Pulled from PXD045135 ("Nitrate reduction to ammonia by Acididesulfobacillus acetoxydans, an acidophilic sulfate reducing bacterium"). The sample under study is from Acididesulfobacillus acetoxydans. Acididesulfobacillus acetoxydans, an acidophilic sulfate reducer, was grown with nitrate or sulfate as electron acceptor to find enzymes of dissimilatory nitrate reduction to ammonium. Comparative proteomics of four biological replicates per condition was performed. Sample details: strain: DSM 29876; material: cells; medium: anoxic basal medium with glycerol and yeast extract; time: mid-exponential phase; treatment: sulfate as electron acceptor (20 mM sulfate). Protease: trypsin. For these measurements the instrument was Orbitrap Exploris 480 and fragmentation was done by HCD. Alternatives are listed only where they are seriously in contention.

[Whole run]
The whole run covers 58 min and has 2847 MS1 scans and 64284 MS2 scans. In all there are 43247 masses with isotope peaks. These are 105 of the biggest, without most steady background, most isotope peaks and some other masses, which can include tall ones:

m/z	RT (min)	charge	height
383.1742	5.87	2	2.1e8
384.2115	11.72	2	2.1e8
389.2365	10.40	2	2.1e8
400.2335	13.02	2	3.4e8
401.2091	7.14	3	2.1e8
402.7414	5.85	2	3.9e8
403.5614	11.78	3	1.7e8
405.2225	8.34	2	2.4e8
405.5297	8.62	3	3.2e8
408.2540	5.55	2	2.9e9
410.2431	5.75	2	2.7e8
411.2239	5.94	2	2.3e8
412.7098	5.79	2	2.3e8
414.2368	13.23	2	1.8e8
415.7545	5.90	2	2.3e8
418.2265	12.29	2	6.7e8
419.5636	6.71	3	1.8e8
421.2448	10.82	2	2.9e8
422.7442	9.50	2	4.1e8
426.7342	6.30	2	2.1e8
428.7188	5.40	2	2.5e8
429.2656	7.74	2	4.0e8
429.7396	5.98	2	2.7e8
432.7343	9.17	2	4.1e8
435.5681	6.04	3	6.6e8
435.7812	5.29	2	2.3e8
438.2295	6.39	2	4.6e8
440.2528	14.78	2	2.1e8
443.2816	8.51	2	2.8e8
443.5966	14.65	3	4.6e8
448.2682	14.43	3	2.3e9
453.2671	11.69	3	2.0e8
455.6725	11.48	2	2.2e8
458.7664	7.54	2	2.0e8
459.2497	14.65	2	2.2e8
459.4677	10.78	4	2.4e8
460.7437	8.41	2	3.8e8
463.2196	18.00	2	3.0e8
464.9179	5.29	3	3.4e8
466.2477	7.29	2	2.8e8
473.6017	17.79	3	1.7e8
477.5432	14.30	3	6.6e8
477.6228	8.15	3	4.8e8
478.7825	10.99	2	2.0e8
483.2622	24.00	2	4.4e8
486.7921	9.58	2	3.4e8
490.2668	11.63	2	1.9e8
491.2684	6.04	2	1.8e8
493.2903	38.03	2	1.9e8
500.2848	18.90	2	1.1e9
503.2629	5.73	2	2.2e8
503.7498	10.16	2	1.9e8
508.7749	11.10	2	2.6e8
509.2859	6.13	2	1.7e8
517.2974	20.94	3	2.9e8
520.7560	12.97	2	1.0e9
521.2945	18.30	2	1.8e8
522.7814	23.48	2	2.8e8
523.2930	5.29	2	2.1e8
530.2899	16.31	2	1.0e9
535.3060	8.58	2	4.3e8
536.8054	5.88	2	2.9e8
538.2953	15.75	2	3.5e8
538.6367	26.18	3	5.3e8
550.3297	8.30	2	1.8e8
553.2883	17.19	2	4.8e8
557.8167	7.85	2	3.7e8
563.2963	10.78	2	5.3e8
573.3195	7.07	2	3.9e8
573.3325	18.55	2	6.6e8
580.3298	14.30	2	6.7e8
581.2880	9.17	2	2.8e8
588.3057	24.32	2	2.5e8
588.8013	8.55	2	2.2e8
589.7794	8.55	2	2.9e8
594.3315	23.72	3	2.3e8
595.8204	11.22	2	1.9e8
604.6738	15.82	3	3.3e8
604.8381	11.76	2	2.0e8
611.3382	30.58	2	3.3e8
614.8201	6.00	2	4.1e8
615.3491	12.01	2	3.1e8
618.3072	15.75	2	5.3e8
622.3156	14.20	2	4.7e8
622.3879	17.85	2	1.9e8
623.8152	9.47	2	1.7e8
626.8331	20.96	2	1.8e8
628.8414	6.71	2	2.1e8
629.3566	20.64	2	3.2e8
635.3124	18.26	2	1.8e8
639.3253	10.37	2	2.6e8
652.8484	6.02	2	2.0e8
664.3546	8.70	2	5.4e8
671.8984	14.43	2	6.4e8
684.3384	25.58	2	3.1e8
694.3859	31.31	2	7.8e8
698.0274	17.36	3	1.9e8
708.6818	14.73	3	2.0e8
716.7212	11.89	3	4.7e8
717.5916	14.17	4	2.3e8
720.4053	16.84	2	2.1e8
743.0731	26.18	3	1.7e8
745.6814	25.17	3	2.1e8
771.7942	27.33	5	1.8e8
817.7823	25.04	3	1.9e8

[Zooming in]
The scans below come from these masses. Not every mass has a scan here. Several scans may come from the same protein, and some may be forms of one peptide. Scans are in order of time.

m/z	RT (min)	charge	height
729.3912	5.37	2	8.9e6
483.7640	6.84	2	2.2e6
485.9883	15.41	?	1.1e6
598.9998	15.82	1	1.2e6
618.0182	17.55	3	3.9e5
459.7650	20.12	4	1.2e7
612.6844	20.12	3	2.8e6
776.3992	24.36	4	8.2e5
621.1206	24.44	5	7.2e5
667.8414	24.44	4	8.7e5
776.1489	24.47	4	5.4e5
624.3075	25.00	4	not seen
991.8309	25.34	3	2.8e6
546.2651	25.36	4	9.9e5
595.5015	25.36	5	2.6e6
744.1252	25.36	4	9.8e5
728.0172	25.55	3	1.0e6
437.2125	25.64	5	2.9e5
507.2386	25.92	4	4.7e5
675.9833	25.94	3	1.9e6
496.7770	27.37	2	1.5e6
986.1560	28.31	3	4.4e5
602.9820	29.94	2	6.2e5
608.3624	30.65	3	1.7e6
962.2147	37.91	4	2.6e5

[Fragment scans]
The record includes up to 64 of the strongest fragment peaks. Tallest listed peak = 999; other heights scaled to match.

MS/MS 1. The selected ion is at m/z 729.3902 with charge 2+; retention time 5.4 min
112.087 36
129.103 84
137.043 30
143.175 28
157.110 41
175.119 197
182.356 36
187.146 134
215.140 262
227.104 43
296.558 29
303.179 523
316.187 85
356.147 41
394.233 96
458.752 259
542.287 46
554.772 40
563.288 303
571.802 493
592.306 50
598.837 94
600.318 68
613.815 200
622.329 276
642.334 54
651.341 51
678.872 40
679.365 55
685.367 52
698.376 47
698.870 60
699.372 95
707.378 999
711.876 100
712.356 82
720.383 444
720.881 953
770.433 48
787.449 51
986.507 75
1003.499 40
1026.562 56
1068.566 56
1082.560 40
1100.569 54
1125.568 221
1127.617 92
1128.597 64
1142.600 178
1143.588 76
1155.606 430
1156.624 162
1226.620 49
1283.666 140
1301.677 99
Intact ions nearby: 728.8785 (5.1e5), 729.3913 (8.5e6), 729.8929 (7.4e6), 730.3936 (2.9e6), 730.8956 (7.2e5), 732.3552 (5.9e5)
What each peak is:
* 175.119 = y1
* 303.179 = y2
* 787.449 = y6
* 394.233 = y6 2+
* 458.752 = y7 2+
* 1142.600 = y9
* 571.802 = y9 2+
* 622.329 = y10 2+
* 678.872 = y11 2+
* 215.140 = b2
* 316.187 = b3
* 542.287 = b5
* 1026.562 = b9
* 1155.606 = b10
* 1283.666 = b11
* 642.334 = b11 2+
* 157.110 = y1-H2O
* 770.433 = y6-NH3
* 1125.568 = y9-NH3
* 563.288 = y9-NH3 2+
* 1226.620 = y10-NH3
* 613.815 = y10-NH3 2+
* 187.146 = a2
* 1127.617 = a10
* 720.383 = precursor-H2O 2+
* 720.881 = precursor-NH3 2+
* 227.104 = int. PE
* 356.147 = int. PEE
* 112.087 = R-NH3 immonium
Match: TLTPEEKAREQR
Match confidence: very strong
Close rivals: none
Source protein: asparagine synthase (glutamine-hydrolyzing) (DEACI_2460, A0A8S0WZ31)

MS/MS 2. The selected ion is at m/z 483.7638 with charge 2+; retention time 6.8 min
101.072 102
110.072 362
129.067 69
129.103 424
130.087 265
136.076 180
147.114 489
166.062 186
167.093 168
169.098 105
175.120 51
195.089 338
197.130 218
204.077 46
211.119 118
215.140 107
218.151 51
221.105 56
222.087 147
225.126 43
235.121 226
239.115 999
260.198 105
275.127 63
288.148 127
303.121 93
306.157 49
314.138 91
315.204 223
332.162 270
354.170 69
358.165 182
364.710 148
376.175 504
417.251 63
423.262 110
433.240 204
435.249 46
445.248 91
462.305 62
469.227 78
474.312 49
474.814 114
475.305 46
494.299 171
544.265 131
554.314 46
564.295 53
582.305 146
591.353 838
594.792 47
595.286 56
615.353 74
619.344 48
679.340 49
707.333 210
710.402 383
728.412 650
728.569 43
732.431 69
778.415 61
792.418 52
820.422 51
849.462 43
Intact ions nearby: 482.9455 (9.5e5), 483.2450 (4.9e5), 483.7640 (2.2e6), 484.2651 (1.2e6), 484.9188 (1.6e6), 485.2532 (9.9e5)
What each peak is:
* 147.114 = y1
* 260.198 = y2
* 423.262 = y3
* 494.299 = y4
* 591.353 = y5
* 728.412 = y6
* 364.710 = y6 2+
* 433.240 = y7 2+
* 239.115 = b2
* 376.175 = b3
* 544.265 = b5
* 707.333 = b6
* 354.170 = b6 2+
* 820.422 = b7
* 129.103 = y1-H2O
* 130.087 = y1-NH3
* 221.105 = b2-H2O
* 358.165 = b3-H2O
* 211.119 = a2
* 792.418 = a7
* 169.098 = int. PA
* 235.121 = int. HP
* 275.127 = int. HH
* 306.157 = int. HPA
* 332.162 = int. PAY
* 445.248 = int. PAYL
* 110.072 = H immonium
* 136.076 = Y immonium
Match: THHPAYLK
Match confidence: very strong
Close rivals: none
Source protein: asparagine synthase (glutamine-hydrolyzing) (DEACI_2460, A0A8S0WZ31)

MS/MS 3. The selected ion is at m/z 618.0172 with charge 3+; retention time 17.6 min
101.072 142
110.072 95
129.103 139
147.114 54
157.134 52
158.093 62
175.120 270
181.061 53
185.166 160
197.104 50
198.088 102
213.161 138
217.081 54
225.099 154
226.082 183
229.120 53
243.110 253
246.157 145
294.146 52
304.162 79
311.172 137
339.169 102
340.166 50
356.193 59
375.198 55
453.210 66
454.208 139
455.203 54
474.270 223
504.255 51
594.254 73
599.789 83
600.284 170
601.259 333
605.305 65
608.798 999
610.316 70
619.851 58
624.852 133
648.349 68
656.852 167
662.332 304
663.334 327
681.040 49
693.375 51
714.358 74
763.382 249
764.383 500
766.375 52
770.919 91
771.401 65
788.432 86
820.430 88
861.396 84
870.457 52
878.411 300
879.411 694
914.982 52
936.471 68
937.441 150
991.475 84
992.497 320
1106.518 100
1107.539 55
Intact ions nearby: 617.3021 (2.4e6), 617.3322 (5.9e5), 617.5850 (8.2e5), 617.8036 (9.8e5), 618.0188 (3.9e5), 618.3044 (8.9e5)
What each peak is:
* 175.120 = y1
* 656.852 = y11 2+
* 714.358 = y12 2+
* 770.919 = y13 2+
* 820.430 = y14 2+
* 213.161 = b2
* 158.093 = y1-NH3
* 624.852 = y11-CH4SO 2+
* 648.349 = y11-NH3 2+
* 185.166 = a2
* 101.072 = Q immonium
Match: LVVIDPEGGRQPM(ox)LRR
Match confidence: strong
Close rivals: none
Source protein: asparagine synthase (glutamine-hydrolyzing) (DEACI_2460, A0A8S0WZ31)

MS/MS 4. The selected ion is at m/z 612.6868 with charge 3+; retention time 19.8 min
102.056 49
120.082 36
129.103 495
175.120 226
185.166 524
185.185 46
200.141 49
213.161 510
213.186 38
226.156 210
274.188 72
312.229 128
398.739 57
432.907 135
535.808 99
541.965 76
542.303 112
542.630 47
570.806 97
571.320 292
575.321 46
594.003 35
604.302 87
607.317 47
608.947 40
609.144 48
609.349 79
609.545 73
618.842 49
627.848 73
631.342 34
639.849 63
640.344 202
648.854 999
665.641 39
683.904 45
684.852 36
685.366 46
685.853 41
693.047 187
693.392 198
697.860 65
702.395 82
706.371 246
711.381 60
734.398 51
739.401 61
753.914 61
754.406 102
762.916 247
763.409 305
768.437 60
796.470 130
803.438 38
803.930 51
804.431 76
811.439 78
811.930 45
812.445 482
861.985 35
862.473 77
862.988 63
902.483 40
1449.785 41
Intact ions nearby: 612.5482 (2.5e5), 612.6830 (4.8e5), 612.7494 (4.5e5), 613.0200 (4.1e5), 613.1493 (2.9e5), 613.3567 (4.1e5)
Compared with scan 3, the neutral mass is about 15.99 Da lighter. The peaks in common include that scan's b2 and y1. Moved by the same mass, divided by the ion's charge: scan 3's y11 2+ to 648.854, y12 2+ to 706.371, y13 2+ to 762.916, y14 2+ to 812.445.
What each peak is:
* 175.120 = y1
* 535.808 = y9 2+
* 648.854 = y11 2+
* 706.371 = y12 2+
* 762.916 = y13 2+
* 812.445 = y14 2+
* 541.965 = y14 3+
* 861.985 = y15 2+
* 213.161 = b2
* 312.229 = b3
* 639.849 = y11-H2O 2+
* 640.344 = y11-NH3 2+
* 697.860 = y12-NH3 2+
* 753.914 = y13-H2O 2+
* 754.406 = y13-NH3 2+
* 803.438 = y14-H2O 2+
* 803.930 = y14-NH3 2+
* 862.473 = b9-H2O
* 185.166 = a2
* 102.056 = E immonium
* 542.303 = y14 3+ iso1
* 804.431 = y14-NH3 2+ iso1
Match: LVVIDPEGGRQPMLRR
Match confidence: very strong
Close rivals: none
Source protein: asparagine synthase (glutamine-hydrolyzing) (DEACI_2460, A0A8S0WZ31)

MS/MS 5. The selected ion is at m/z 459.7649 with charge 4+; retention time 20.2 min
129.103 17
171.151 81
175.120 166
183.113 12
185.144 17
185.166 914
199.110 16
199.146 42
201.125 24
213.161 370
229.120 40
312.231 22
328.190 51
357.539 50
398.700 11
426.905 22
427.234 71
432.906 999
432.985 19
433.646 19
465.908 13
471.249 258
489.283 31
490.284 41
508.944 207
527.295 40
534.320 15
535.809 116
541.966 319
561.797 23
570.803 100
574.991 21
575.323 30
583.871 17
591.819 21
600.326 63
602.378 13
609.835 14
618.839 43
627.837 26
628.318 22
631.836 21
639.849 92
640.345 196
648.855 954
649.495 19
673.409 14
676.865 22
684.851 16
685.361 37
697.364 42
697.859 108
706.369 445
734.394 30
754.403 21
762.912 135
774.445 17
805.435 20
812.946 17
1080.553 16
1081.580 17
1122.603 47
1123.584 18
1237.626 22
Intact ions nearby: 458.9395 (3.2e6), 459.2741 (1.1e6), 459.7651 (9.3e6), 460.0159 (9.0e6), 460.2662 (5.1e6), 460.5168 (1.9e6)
Same neutral mass as scan 4, at another charge and at about the same time. Recurring here: scan 4's b2, b3, y1, y9 2+, y11 2+, y12 2+, y13 2+ and y14 3+.
What each peak is:
* 175.120 = y1
* 535.809 = y9 2+
* 357.539 = y9 3+
* 600.326 = y10 2+
* 648.855 = y11 2+
* 432.906 = y11 3+
* 706.369 = y12 2+
* 471.249 = y12 3+
* 762.912 = y13 2+
* 508.944 = y13 3+
* 541.966 = y14 3+
* 574.991 = y15 3+
* 213.161 = b2
* 312.231 = b3
* 328.190 = y5-NH3 2+
* 527.295 = y9-NH3 2+
* 591.819 = y10-NH3 2+
* 639.849 = y11-H2O 2+
* 640.345 = y11-NH3 2+
* 697.364 = y12-H2O 2+
* 697.859 = y12-NH3 2+
* 754.403 = y13-NH3 2+
* 185.166 = a2
* 171.151 = int. VV-CO
* 199.146 = int. VV
* 201.125 = int. ID-CO
* 229.120 = int. ID
* 575.323 = y15 3+ iso1
Match: LVVIDPEGGRQPMLRR
Match confidence: very strong
Close rivals: none
Source protein: asparagine synthase (glutamine-hydrolyzing) (DEACI_2460, A0A8S0WZ31)

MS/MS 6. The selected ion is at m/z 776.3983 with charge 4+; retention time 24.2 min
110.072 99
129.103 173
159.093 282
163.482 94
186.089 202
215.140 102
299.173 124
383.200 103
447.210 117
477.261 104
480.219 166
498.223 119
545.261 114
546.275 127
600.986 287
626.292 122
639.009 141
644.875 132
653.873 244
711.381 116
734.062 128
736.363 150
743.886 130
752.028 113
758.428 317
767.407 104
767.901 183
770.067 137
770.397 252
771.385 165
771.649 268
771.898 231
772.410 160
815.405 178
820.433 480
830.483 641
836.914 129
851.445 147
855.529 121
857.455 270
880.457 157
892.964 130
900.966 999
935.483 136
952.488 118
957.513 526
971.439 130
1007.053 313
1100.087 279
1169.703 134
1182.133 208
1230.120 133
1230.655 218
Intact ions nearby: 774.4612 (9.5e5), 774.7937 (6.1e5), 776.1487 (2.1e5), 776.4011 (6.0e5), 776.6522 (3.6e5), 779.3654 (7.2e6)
What each peak is:
* 830.483 = y7
* 900.966 = y15 2+
* 600.986 = y15 3+
* 957.513 = y16 2+
* 1007.053 = y17 2+
* 1100.087 = y18 2+
* 820.433 = y20 3+
* 186.089 = b2
* 299.173 = b3
* 129.103 = y1-H2O
* 383.200 = b4-NH3
* 498.223 = b5-NH3
* 626.292 = b6-NH3
* 771.649 = precursor-H2O 4+
* 771.898 = precursor-NH3 4+
* 215.140 = int. LT
* 447.210 = int. PYW
* 546.275 = int. PYWV
* 110.072 = H immonium
* 159.093 = W immonium
Match: QGLTDQPYWVLPNHVHRDDPETTVRK picked at isotope +1
Match confidence: strong
Close rivals: none
Source protein: asparagine synthase (glutamine-hydrolyzing) (DEACI_2460, A0A8S0WZ31)

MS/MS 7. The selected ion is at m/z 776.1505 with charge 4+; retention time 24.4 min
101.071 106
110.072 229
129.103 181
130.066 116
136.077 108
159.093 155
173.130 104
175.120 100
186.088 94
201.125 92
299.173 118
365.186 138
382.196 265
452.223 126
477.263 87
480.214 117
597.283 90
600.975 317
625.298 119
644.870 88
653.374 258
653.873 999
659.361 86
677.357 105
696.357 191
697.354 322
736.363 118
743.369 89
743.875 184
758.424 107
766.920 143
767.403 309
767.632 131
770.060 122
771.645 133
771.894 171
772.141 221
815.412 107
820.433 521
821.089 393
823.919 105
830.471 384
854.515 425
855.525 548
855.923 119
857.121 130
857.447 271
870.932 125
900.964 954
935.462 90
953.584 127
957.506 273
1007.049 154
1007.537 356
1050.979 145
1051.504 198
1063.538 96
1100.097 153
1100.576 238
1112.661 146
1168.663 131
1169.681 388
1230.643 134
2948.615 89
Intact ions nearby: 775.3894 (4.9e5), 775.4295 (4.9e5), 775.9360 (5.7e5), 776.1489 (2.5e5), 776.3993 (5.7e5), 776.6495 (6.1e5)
What each peak is:
* 830.471 = y7
* 677.357 = y11 2+
* 900.964 = y15 2+
* 600.975 = y15 3+
* 957.506 = y16 2+
* 1007.049 = y17 2+
* 1100.097 = y18 2+
* 820.433 = y20 3+
* 186.088 = b2
* 299.173 = b3
* 129.103 = y1-H2O
* 625.298 = b6-H2O
* 101.071 = a1
* 771.645 = precursor-H2O 4+
* 771.894 = precursor-NH3 4+
* 659.361 = int. PYWVL
* 110.072 = H immonium
* 136.077 = Y immonium
* 159.093 = W immonium
* 772.141 = precursor-NH3 4+ iso1
Match: QGLTDQPYWVLPNHVHRDDPETTVRK
Match confidence: strong
Close rivals: none
Source protein: asparagine synthase (glutamine-hydrolyzing) (DEACI_2460, A0A8S0WZ31)
Another precursor seems to contribute: MLHGSAVPVEAVLAR (2+, m/z 775.43): y1 175.120, b3 382.196, b6 597.283, b7 696.357, y8 854.515, y9 953.584

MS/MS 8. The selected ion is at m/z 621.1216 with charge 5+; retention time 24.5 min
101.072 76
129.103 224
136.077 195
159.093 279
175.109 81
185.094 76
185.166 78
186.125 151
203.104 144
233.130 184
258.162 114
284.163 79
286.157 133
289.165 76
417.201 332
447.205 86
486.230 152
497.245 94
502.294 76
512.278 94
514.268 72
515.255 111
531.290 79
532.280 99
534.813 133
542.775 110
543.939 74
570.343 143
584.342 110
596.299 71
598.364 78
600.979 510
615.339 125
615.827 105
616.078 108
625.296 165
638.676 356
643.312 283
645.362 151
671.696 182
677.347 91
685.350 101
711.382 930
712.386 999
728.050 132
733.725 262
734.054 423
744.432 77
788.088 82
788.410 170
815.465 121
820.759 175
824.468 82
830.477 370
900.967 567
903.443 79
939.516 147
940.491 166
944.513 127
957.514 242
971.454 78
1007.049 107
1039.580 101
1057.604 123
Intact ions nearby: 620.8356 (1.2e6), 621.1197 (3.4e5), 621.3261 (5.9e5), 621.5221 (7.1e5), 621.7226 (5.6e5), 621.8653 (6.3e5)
Same neutral mass as scan 7, at another charge and at about the same time. Shared peaks include that scan's y7, y11 2+, y15 2+, y15 3+, y16 2+ and y17 2+.
What each peak is:
* 830.477 = y7
* 677.347 = y11 2+
* 900.967 = y15 2+
* 600.979 = y15 3+
* 957.514 = y16 2+
* 638.676 = y16 3+
* 1007.049 = y17 2+
* 671.696 = y17 3+
* 733.725 = y18 3+
* 788.088 = y19 3+
* 515.255 = b5
* 643.312 = b6
* 903.443 = b8
* 129.103 = y1-H2O
* 497.245 = b5-H2O
* 625.296 = b6-H2O
* 101.072 = a1
* 447.205 = int. PYW
* 136.077 = Y immonium
* 159.093 = W immonium
* 734.054 = y18 3+ iso1
Match: QGLTDQPYWVLPNHVHRDDPETTVRK
Match confidence: strong
Close rivals: none
Source protein: asparagine synthase (glutamine-hydrolyzing) (DEACI_2460, A0A8S0WZ31)
Another precursor seems to contribute: GKIEAVGGKVEVG (2+, m/z 621.86): y2 175.109, b2 186.125, b6 598.364, y7 645.362, y8 744.432, y9 815.465, y10 944.513, y11 1057.604

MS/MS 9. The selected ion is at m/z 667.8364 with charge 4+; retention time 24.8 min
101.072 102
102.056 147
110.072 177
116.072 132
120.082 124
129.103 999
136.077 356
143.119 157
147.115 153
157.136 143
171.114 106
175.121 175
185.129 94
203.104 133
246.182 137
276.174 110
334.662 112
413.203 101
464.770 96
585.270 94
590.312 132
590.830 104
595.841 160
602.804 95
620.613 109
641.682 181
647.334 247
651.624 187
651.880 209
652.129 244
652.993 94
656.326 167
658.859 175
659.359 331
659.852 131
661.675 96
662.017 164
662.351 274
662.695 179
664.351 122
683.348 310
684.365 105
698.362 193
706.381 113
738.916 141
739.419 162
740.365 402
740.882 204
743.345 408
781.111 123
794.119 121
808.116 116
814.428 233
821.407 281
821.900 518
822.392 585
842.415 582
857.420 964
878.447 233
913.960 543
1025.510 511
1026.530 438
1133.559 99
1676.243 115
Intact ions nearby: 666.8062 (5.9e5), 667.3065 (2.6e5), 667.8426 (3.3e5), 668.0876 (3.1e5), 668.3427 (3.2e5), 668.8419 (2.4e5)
What each peak is:
* 175.121 = y1
* 590.312 = y9 2+
* 683.348 = y11 2+
* 740.365 = y12 2+
* 821.900 = y13 2+
* 857.420 = y14 2+
* 913.960 = y15 2+
* 661.675 = y17 3+
* 585.270 = b5
* 743.345 = b7
* 842.415 = b8
* 1026.530 = b10
* 334.662 = b6-H2O 2+
* 413.203 = b8-NH3 2+
* 101.072 = Q immonium
* 102.056 = E immonium
* 136.077 = Y immonium
Match: RQGENTGVLAYNGELYNTEDLRR
Match confidence: strong
Close rivals: none
Source protein: asparagine synthase (glutamine-hydrolyzing) (DEACI_2460, A0A8S0WZ31)

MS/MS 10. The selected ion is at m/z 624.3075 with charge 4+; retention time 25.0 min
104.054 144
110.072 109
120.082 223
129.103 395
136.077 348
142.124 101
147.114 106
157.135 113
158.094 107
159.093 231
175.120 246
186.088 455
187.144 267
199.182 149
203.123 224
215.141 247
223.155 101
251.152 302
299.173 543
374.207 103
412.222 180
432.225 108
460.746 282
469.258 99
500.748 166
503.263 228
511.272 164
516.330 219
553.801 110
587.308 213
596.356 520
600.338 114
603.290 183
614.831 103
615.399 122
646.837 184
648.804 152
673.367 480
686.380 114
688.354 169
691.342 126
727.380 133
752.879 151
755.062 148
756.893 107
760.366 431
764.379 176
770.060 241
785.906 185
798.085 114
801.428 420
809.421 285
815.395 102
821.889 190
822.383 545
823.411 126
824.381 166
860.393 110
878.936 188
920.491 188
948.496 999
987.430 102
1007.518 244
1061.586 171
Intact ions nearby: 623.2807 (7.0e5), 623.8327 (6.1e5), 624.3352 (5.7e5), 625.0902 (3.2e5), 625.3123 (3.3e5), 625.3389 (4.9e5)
What each peak is:
* 175.120 = y1
* 587.308 = y5
* 686.380 = y6
* 412.222 = y7 2+
* 920.491 = y8
* 460.746 = y8 2+
* 1007.518 = y9
* 553.801 = y10 2+
* 646.837 = y11 2+
* 756.893 = y13 2+
* 760.366 = y20 3+
* 215.141 = b2
* 603.290 = b16 3+
* 158.094 = y1-NH3
* 187.144 = a2
* 110.072 = H immonium
* 120.082 = F immonium
* 136.077 = Y immonium
* 159.093 = W immonium
Match: LTPRGPDDEGYWVSPHVAFGHR picked at isotope +1
Match confidence: strong
Close rivals: none
Source protein: asparagine synthase (glutamine-hydrolyzing) (DEACI_2460, A0A8S0WZ31)

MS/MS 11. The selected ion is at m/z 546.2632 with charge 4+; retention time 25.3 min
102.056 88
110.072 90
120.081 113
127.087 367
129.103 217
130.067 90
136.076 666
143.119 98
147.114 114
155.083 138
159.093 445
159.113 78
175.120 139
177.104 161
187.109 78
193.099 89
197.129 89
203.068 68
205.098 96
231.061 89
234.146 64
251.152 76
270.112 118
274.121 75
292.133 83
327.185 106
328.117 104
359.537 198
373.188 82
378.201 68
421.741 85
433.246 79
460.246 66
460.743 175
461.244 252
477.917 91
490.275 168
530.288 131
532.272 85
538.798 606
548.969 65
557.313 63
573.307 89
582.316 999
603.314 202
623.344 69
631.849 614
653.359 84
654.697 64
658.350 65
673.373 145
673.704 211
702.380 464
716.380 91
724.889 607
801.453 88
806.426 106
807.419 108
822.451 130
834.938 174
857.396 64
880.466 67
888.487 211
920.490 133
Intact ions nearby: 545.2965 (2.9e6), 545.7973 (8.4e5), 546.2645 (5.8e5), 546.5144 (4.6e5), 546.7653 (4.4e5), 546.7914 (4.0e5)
What each peak is:
* 175.120 = y1
* 421.741 = y7 2+
* 490.275 = y8 2+
* 327.185 = y8 3+
* 538.798 = y9 2+
* 359.537 = y9 3+
* 582.316 = y10 2+
* 631.849 = y11 2+
* 724.889 = y12 2+
* 806.426 = y13 2+
* 834.938 = y14 2+
* 155.083 = b2
* 270.112 = b3
* 530.288 = y9-NH3 2+
* 573.307 = y10-H2O 2+
* 623.344 = y11-NH3 2+
* 716.380 = y12-NH3 2+
* 127.087 = a2
* 159.113 = int. VS-CO
* 177.104 = int. FG-CO
* 187.109 = int. VS
* 203.068 = int. DD-CO
* 205.098 = int. FG
* 231.061 = int. DD
* 328.117 = int. PDD
* 373.188 = int. WVS
* 102.056 = E immonium
* 110.072 = H immonium
* 120.081 = F immonium
* 136.076 = Y immonium
* 159.093 = W immonium
Match: GPDDEGYWVSPHVAFGHRR
Match confidence: very strong
Close rivals: none
Source protein: asparagine synthase (glutamine-hydrolyzing) (DEACI_2460, A0A8S0WZ31)

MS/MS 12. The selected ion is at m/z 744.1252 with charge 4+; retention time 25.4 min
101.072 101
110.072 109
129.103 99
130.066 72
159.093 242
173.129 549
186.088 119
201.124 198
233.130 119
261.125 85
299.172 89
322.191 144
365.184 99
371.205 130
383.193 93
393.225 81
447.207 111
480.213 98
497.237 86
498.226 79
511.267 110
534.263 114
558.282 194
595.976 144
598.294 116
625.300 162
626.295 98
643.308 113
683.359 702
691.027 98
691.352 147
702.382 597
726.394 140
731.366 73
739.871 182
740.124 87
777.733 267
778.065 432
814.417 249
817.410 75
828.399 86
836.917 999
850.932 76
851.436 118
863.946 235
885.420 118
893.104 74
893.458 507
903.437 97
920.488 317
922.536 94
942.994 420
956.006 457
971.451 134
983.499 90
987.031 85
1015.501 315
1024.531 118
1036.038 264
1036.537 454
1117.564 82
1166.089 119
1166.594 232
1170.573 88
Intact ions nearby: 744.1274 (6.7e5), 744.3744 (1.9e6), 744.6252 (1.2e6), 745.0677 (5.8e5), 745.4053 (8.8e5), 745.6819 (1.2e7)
Against scan 8, this peptide measures about 128.10 Da lighter. Recurring here: that scan's b6. Moved by the same mass, divided by the ion's charge: scan 8's y7 to 702.382 (y6 here), y15 2+ to 836.917 (y14 2+ here), y15 3+ to 558.282 (y14 3+ here), y16 2+ to 893.458 (y15 2+ here), y16 3+ to 595.976 (y15 3+ here).
What each peak is:
* 702.382 = y6
* 817.410 = y7
* 731.366 = y12 2+
* 836.917 = y14 2+
* 558.282 = y14 3+
* 893.458 = y15 2+
* 595.976 = y15 3+
* 942.994 = y16 2+
* 1036.038 = y17 2+
* 691.027 = y17 3+
* 1117.564 = y18 2+
* 1166.089 = y19 2+
* 777.733 = y19 3+
* 186.088 = b2
* 299.172 = b3
* 643.308 = b6
* 828.399 = y14-NH3 2+
* 383.193 = b4-NH3
* 497.237 = b5-H2O
* 498.226 = b5-NH3
* 625.300 = b6-H2O
* 885.420 = b8-H2O
* 1170.573 = b10-H2O
* 101.072 = a1
* 739.871 = precursor-NH3 4+
* 173.129 = int. TV-CO
* 201.124 = int. TV
* 233.130 = int. PY-CO
* 261.125 = int. PY
* 447.207 = int. PYW
* 110.072 = H immonium
* 159.093 = W immonium
* 740.124 = precursor-NH3 4+ iso1
* 778.065 = y19 3+ iso1
* 1036.537 = y17 2+ iso1
* 1166.594 = y19 2+ iso1
Match: QGLTDQPYWVLPNHVHRDDPETTVR
Match confidence: strong
Close rivals: none
Source protein: asparagine synthase (glutamine-hydrolyzing) (DEACI_2460, A0A8S0WZ31)

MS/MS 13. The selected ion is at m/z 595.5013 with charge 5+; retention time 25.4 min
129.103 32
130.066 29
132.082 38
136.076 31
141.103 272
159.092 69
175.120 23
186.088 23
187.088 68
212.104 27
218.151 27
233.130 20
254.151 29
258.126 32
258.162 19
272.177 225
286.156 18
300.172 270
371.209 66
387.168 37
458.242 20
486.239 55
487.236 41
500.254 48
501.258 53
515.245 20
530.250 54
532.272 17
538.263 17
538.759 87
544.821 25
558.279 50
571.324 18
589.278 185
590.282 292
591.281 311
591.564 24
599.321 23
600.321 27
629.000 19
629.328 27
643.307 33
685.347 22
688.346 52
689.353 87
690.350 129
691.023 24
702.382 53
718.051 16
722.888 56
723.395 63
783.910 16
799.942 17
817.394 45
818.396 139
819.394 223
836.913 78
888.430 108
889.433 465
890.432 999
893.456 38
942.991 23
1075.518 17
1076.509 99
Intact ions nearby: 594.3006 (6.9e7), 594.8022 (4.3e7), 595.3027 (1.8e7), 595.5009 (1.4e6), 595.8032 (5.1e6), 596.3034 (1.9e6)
Same neutral mass as scan 12, at another charge and at about the same time. The peaks in common include scan 12's b2, b6, y6, y14 2+, y14 3+, y15 2+, y16 2+ and y17 3+.
What each peak is:
* 175.120 = y1
* 702.382 = y6
* 836.913 = y14 2+
* 558.279 = y14 3+
* 893.456 = y15 2+
* 942.991 = y16 2+
* 629.000 = y16 3+
* 691.023 = y17 3+
* 186.088 = b2
* 515.245 = b5
* 643.307 = b6
* 136.076 = Y immonium
* 159.092 = W immonium
* 629.328 = y16 3+ iso1
Match: QGLTDQPYWVLPNHVHRDDPETTVR
Match confidence: strong
Close rivals: none
Source protein: asparagine synthase (glutamine-hydrolyzing) (DEACI_2460, A0A8S0WZ31)
Another precursor seems to contribute: IWAEVPMGER (2+, m/z 594.30): b2 300.172, b3 371.209, b4 500.254, y5 589.278, b5 599.321, y6 688.346, y7 817.394, y8 888.430

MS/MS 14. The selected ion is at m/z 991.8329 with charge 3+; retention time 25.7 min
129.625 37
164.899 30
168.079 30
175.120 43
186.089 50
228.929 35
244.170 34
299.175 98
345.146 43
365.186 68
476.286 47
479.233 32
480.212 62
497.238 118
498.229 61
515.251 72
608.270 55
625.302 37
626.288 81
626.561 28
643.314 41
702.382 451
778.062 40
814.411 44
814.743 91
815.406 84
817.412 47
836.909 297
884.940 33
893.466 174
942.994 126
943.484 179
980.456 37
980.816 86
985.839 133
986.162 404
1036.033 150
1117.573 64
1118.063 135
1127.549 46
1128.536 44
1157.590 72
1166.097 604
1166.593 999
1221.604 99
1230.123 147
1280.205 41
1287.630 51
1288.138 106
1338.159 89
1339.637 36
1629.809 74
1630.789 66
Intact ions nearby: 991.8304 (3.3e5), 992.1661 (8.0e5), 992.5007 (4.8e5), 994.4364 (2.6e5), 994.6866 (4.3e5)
Same neutral mass as scan 12, in a different charge state and at about the same time. The peaks in common include that scan's y6, y7, y14 2+, y15 2+, y16 2+, y17 2+, y18 2+ and y19 2+.
What each peak is:
* 175.120 = y1
* 476.286 = y4
* 702.382 = y6
* 817.412 = y7
* 836.909 = y14 2+
* 893.466 = y15 2+
* 942.994 = y16 2+
* 1036.033 = y17 2+
* 1117.573 = y18 2+
* 1166.097 = y19 2+
* 1230.123 = y20 2+
* 1287.630 = y21 2+
* 1338.159 = y22 2+
* 186.089 = b2
* 299.175 = b3
* 515.251 = b5
* 643.314 = b6
* 943.484 = b16 2+
* 884.940 = y15-NH3 2+
* 1157.590 = y19-NH3 2+
* 1221.604 = y20-NH3 2+
* 168.079 = b2-H2O
* 497.238 = b5-H2O
* 498.229 = b5-NH3
* 625.302 = b6-H2O
* 626.288 = b6-NH3
* 1127.549 = b19-H2O 2+
* 985.839 = precursor-H2O 3+
* 986.162 = precursor-NH3 3+
* 1166.593 = y19 2+ iso1
* 1288.138 = y21 2+ iso1
Match: QGLTDQPYWVLPNHVHRDDPETTVR
Match confidence: very strong
Close rivals: none
Source protein: asparagine synthase (glutamine-hydrolyzing) (DEACI_2460, A0A8S0WZ31)

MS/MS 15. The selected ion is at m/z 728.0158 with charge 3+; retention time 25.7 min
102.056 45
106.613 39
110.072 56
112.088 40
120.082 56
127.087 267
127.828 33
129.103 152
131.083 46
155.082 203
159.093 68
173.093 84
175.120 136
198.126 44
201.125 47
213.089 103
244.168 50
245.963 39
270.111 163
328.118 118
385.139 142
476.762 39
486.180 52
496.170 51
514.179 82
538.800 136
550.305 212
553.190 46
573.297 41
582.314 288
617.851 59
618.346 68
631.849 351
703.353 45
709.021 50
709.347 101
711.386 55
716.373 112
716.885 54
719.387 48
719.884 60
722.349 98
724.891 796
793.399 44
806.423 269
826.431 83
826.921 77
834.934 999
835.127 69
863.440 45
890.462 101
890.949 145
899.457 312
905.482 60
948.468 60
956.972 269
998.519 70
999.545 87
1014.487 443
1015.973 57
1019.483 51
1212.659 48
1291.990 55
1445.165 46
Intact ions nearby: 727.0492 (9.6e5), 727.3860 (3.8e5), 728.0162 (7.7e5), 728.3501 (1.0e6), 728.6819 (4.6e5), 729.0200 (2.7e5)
The same neutral mass as scan 11, in a different charge state and at about the same time. Recurring here: scan 11's b3, y1, y9 2+, y10 2+, y11 2+, y12 2+, y13 2+ and y14 2+.
What each peak is:
* 175.120 = y1
* 538.800 = y9 2+
* 582.314 = y10 2+
* 631.849 = y11 2+
* 724.891 = y12 2+
* 806.423 = y13 2+
* 834.934 = y14 2+
* 899.457 = y15 2+
* 956.972 = y16 2+
* 1014.487 = y17 2+
* 155.082 = b2
* 270.111 = b3
* 385.139 = b4
* 514.179 = b5
* 716.373 = y12-NH3 2+
* 826.431 = y14-NH3 2+
* 890.462 = y15-H2O 2+
* 890.949 = y15-NH3 2+
* 948.468 = y16-NH3 2+
* 496.170 = b5-H2O
* 553.190 = b6-H2O
* 127.087 = a2
* 722.349 = precursor-NH3 3+
* 213.089 = int. PD
* 328.118 = int. PDD
* 102.056 = E immonium
* 110.072 = H immonium
* 112.088 = R-NH3 immonium
* 120.082 = F immonium
* 159.093 = W immonium
Match: GPDDEGYWVSPHVAFGHRR
Match confidence: very strong
Close rivals: none
Source protein: asparagine synthase (glutamine-hydrolyzing) (DEACI_2460, A0A8S0WZ31)

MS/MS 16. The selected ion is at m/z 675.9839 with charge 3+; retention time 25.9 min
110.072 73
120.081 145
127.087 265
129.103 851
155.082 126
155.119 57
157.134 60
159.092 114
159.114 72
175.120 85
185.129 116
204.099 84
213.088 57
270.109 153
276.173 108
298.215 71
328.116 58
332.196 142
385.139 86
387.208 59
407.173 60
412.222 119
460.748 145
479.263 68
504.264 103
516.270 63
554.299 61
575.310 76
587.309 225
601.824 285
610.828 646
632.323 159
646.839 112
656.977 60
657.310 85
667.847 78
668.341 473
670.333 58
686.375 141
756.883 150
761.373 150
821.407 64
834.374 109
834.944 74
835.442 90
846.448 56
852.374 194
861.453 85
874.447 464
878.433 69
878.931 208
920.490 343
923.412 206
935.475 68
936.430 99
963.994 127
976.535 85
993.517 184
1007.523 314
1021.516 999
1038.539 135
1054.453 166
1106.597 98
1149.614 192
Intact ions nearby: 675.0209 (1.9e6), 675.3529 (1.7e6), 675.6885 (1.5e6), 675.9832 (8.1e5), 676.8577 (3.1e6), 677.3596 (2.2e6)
Compared with scan 11, the neutral mass is about 156.09 Da lighter. Recurring here: that scan's b2, b3 and y1. Moved by the same mass, divided by the ion's charge: scan 11's y8 2+ to 412.222 (y7 2+ here), y9 2+ to 460.748 (y8 2+ here), y10 2+ to 504.264 (y9 2+ here), y12 2+ to 646.839 (y11 2+ here), y14 2+ to 756.883 (y13 2+ here).
What each peak is:
* 175.120 = y1
* 516.270 = y4
* 587.309 = y5
* 686.375 = y6
* 412.222 = y7 2+
* 920.490 = y8
* 460.748 = y8 2+
* 1007.523 = y9
* 504.264 = y9 2+
* 1106.597 = y10
* 646.839 = y11 2+
* 756.883 = y13 2+
* 821.407 = y14 2+
* 936.430 = y16 2+
* 656.977 = y17 3+
* 155.082 = b2
* 270.109 = b3
* 385.139 = b4
* 127.087 = a2
* 328.116 = int. PDD
* 407.173 = int. GYW
* 110.072 = H immonium
* 120.081 = F immonium
* 159.092 = W immonium
* 657.310 = y17 3+ iso1
Match: GPDDEGYWVSPHVAFGHR
Match confidence: very strong
Close rivals: none
Source protein: asparagine synthase (glutamine-hydrolyzing) (DEACI_2460, A0A8S0WZ31)
Another precursor seems to contribute: VNRFDELFKAN (2+, m/z 676.86): y2 204.099, y3 332.196, y4 479.263, b7 874.447, b8 1021.516, b9 1149.614

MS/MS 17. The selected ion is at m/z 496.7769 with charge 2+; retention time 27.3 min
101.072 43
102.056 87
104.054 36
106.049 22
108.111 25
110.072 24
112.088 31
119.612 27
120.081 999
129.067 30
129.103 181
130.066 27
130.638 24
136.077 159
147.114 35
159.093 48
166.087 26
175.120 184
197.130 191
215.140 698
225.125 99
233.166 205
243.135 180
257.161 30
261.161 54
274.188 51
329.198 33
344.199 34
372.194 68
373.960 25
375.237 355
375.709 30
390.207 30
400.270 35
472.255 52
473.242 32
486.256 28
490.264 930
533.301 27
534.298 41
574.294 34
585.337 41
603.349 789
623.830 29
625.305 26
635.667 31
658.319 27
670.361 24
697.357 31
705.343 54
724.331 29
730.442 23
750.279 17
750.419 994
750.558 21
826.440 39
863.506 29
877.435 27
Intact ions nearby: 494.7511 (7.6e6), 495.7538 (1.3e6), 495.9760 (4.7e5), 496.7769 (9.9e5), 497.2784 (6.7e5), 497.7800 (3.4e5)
What each peak is:
* 175.120 = y1
* 274.188 = y2
* 375.237 = y3
* 490.264 = y4
* 603.349 = y5
* 750.419 = y6
* 375.709 = y6 2+
* 863.506 = y7
* 243.135 = b2
* 390.207 = b3
* 257.161 = y2-NH3
* 472.255 = y4-H2O
* 473.242 = y4-NH3
* 585.337 = y5-H2O
* 225.125 = b2-H2O
* 372.194 = b3-H2O
* 102.056 = a1
* 215.140 = a2
* 233.166 = int. LF-CO
* 261.161 = int. LF
* 112.088 = R-NH3 immonium
* 120.081 = F immonium
Match: ELFLDTVR
Match confidence: very strong
Close rivals: none
Source protein: asparagine synthase (glutamine-hydrolyzing) (DEACI_2460, A0A8S0WZ31)

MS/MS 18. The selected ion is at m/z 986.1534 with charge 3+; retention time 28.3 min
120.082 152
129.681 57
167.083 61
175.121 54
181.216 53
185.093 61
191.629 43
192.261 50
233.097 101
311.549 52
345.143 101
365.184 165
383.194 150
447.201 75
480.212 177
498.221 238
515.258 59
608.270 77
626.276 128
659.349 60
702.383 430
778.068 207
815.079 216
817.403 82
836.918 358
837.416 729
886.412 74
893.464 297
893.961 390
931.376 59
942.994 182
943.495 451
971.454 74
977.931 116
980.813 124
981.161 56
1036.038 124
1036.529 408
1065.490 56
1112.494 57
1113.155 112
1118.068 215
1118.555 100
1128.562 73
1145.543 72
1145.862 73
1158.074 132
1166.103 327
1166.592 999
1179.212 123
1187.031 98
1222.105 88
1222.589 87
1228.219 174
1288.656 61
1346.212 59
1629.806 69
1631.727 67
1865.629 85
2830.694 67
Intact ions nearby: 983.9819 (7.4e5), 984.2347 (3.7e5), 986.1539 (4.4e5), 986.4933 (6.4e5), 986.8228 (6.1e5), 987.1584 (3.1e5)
Compared with scan 13, this peptide measures about 17.03 Da lighter. The peaks in common include scan 13's y1, y6, y14 2+, y15 2+ and y16 2+. Moved by the same mass: that scan's b5 to 498.221, b6 to 626.276.
What each peak is:
* 175.121 = y1
* 702.383 = y6
* 817.403 = y7
* 836.918 = y14 2+
* 893.464 = y15 2+
* 942.994 = y16 2+
* 1036.038 = y17 2+
* 1166.103 = y19 2+
* 383.194 = b4
* 498.221 = b5
* 626.276 = b6
* 886.412 = b8
* 365.184 = b4-H2O
* 480.212 = b5-H2O
* 608.270 = b6-H2O
* 345.143 = int. TDQ
* 893.961 = y15 2+ iso1
Match: (pyro)-QGLTDQPYWVLPNHVHRDDPETTVR
Match confidence: strong
Close rivals: none
Source protein: asparagine synthase (glutamine-hydrolyzing) (DEACI_2460, A0A8S0WZ31)

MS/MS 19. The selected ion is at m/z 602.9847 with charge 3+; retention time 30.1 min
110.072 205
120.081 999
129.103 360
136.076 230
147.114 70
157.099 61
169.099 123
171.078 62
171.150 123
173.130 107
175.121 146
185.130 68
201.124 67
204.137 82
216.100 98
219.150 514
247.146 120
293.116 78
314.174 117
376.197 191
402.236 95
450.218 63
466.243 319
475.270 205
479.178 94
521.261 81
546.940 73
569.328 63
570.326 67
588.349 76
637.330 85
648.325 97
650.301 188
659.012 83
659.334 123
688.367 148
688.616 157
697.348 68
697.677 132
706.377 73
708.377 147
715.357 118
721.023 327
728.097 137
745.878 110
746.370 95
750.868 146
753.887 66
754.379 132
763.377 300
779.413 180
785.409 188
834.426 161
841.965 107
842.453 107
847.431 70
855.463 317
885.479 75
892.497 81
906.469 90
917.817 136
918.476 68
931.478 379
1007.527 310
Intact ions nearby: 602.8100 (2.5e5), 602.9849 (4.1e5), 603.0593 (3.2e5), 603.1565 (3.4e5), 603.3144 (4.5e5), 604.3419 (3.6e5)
What each peak is:
* 147.114 = y1
* 450.218 = y4
* 521.261 = y5
* 650.301 = y6
* 834.426 = y8
* 931.478 = y9
* 466.243 = y9 2+
* 129.103 = y1-H2O
* 746.370 = y7-NH3
* 706.377 = y14-NH3 2+
* 136.076 = Y immonium
Match: YSQALAEIPALEADSTK
Match confidence: strong
Close rivals: none
Source protein: asparagine synthase (glutamine-hydrolyzing) (DEACI_2460, A0A8S0WZ31)

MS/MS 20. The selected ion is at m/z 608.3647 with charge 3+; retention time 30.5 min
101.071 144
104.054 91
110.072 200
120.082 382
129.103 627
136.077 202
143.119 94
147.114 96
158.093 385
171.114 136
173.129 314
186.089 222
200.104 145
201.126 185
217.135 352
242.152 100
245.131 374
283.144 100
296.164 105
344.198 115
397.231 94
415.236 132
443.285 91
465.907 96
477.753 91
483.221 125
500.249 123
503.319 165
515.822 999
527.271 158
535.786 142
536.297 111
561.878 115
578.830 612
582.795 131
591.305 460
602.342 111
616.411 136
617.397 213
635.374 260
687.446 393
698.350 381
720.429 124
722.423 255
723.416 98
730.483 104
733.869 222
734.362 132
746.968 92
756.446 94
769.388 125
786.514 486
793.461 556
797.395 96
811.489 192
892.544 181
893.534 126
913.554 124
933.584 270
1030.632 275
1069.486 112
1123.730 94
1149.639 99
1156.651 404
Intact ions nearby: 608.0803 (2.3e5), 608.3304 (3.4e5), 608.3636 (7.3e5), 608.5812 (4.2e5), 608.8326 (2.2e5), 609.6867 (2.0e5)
What each peak is:
* 147.114 = y1
* 617.397 = y4
* 730.483 = y5
* 1156.651 = y9
* 578.830 = y9 2+
* 635.374 = y10 2+
* 720.429 = y12 2+
* 200.104 = b2
* 129.103 = y1-H2O
* 296.164 = b3-NH3
* 101.071 = a1
Match: QALAGLLPDDVLWRKK
Match confidence: strong
Close rivals: none
Source protein: asparagine synthase (glutamine-hydrolyzing) (DEACI_2460, A0A8S0WZ31)
Another precursor seems to contribute: NAPFVALKGSLV (2+, m/z 608.36): b2 186.089, b3 283.144, y5 503.319, y6 616.411, y7 687.446, y8 786.514, y9 933.584, y10 1030.632

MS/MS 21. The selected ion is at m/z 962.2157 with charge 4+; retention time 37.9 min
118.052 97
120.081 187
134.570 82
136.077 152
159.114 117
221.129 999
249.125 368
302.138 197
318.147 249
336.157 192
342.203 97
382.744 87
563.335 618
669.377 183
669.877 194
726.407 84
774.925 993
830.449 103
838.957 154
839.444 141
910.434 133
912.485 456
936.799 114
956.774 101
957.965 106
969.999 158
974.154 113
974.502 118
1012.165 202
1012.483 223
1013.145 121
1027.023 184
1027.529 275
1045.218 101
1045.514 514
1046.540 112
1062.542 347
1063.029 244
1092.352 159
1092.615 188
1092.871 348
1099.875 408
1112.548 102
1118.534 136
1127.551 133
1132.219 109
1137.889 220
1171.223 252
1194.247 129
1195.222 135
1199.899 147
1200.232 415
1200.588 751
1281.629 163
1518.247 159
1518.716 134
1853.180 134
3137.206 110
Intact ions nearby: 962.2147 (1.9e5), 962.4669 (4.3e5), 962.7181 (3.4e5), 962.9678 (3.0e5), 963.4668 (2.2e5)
What each peak is:
* 563.335 = y9 2+
* 669.377 = y11 2+
* 726.407 = y12 2+
* 774.925 = y13 2+
* 838.957 = y14 2+
* 912.485 = y15 2+
* 969.999 = y16 2+
* 1027.023 = y17 2+
* 1062.542 = y18 2+
* 1281.629 = y21 2+
* 1012.165 = y25 3+
* 1137.889 = y28 3+
* 1199.899 = y30 3+
* 249.125 = b2
* 336.157 = b3
* 830.449 = y14-NH3 2+
* 318.147 = b3-H2O
* 221.129 = a2
* 957.965 = precursor-NH3 4+
* 302.138 = int. SVD
* 120.081 = F immonium
* 136.077 = Y immonium
* 669.877 = y11 2+ iso1
* 1027.529 = y17 2+ iso1
* 1200.232 = y30 3+ iso1
Match: TFSVDYVDNDKYFQANDFQPNPDAPWIERVVR
Match confidence: strong
Close rivals: none
Source protein: asparagine synthase (glutamine-hydrolyzing) (DEACI_2460, A0A8S0WZ31)

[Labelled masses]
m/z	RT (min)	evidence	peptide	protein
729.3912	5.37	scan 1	TLTPEEKAREQR	asparagine synthase (glutamine-hydrolyzing) (A0A8S0WZ31)
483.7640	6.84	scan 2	THHPAYLK	asparagine synthase (glutamine-hydrolyzing) (A0A8S0WZ31)
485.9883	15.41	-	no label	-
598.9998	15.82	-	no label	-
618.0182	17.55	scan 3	LVVIDPEGGRQPM(ox)LRR	asparagine synthase (glutamine-hydrolyzing) (A0A8S0WZ31)
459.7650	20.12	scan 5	LVVIDPEGGRQPMLRR	asparagine synthase (glutamine-hydrolyzing) (A0A8S0WZ31)
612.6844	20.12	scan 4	LVVIDPEGGRQPMLRR	asparagine synthase (glutamine-hydrolyzing) (A0A8S0WZ31)
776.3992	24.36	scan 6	QGLTDQPYWVLPNHVHRDDPETTVRK picked at isotope +1	asparagine synthase (glutamine-hydrolyzing) (A0A8S0WZ31)
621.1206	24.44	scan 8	QGLTDQPYWVLPNHVHRDDPETTVRK	asparagine synthase (glutamine-hydrolyzing) (A0A8S0WZ31)
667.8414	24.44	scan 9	RQGENTGVLAYNGELYNTEDLRR	asparagine synthase (glutamine-hydrolyzing) (A0A8S0WZ31)
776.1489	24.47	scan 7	QGLTDQPYWVLPNHVHRDDPETTVRK	asparagine synthase (glutamine-hydrolyzing) (A0A8S0WZ31)
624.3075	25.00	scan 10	LTPRGPDDEGYWVSPHVAFGHR picked at isotope +1	asparagine synthase (glutamine-hydrolyzing) (A0A8S0WZ31)
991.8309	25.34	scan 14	QGLTDQPYWVLPNHVHRDDPETTVR	asparagine synthase (glutamine-hydrolyzing) (A0A8S0WZ31)
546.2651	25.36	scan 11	GPDDEGYWVSPHVAFGHRR	asparagine synthase (glutamine-hydrolyzing) (A0A8S0WZ31)
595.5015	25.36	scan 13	QGLTDQPYWVLPNHVHRDDPETTVR	asparagine synthase (glutamine-hydrolyzing) (A0A8S0WZ31)
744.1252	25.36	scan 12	QGLTDQPYWVLPNHVHRDDPETTVR	asparagine synthase (glutamine-hydrolyzing) (A0A8S0WZ31)
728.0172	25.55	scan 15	GPDDEGYWVSPHVAFGHRR	asparagine synthase (glutamine-hydrolyzing) (A0A8S0WZ31)
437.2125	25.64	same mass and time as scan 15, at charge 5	GPDDEGYWVSPHVAFGHRR	asparagine synthase (glutamine-hydrolyzing) (A0A8S0WZ31)
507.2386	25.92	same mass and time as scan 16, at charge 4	GPDDEGYWVSPHVAFGHR	asparagine synthase (glutamine-hydrolyzing) (A0A8S0WZ31)
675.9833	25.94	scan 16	GPDDEGYWVSPHVAFGHR	asparagine synthase (glutamine-hydrolyzing) (A0A8S0WZ31)
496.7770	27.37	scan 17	ELFLDTVR	asparagine synthase (glutamine-hydrolyzing) (A0A8S0WZ31)
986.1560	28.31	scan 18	(pyro)-QGLTDQPYWVLPNHVHRDDPETTVR	asparagine synthase (glutamine-hydrolyzing) (A0A8S0WZ31)
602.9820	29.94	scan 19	YSQALAEIPALEADSTK	asparagine synthase (glutamine-hydrolyzing) (A0A8S0WZ31)
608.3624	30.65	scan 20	QALAGLLPDDVLWRKK	asparagine synthase (glutamine-hydrolyzing) (A0A8S0WZ31)
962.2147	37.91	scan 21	TFSVDYVDNDKYFQANDFQPNPDAPWIERVVR	asparagine synthase (glutamine-hydrolyzing) (A0A8S0WZ31)

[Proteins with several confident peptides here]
- Scans 1, 2, 3, 4, 5, 6, 7, 8, 9, 10, 11, 12, 13, 14, 15, 16, 17, 18, 19, 20 and 21: 13 peptides of asparagine synthase (glutamine-hydrolyzing) (DEACI_2460, A0A8S0WZ31). These scans cover residues 28-88, 216-241, 244-251, 291-322, 433-461, 525-540 and 546-553 of its 624 residues.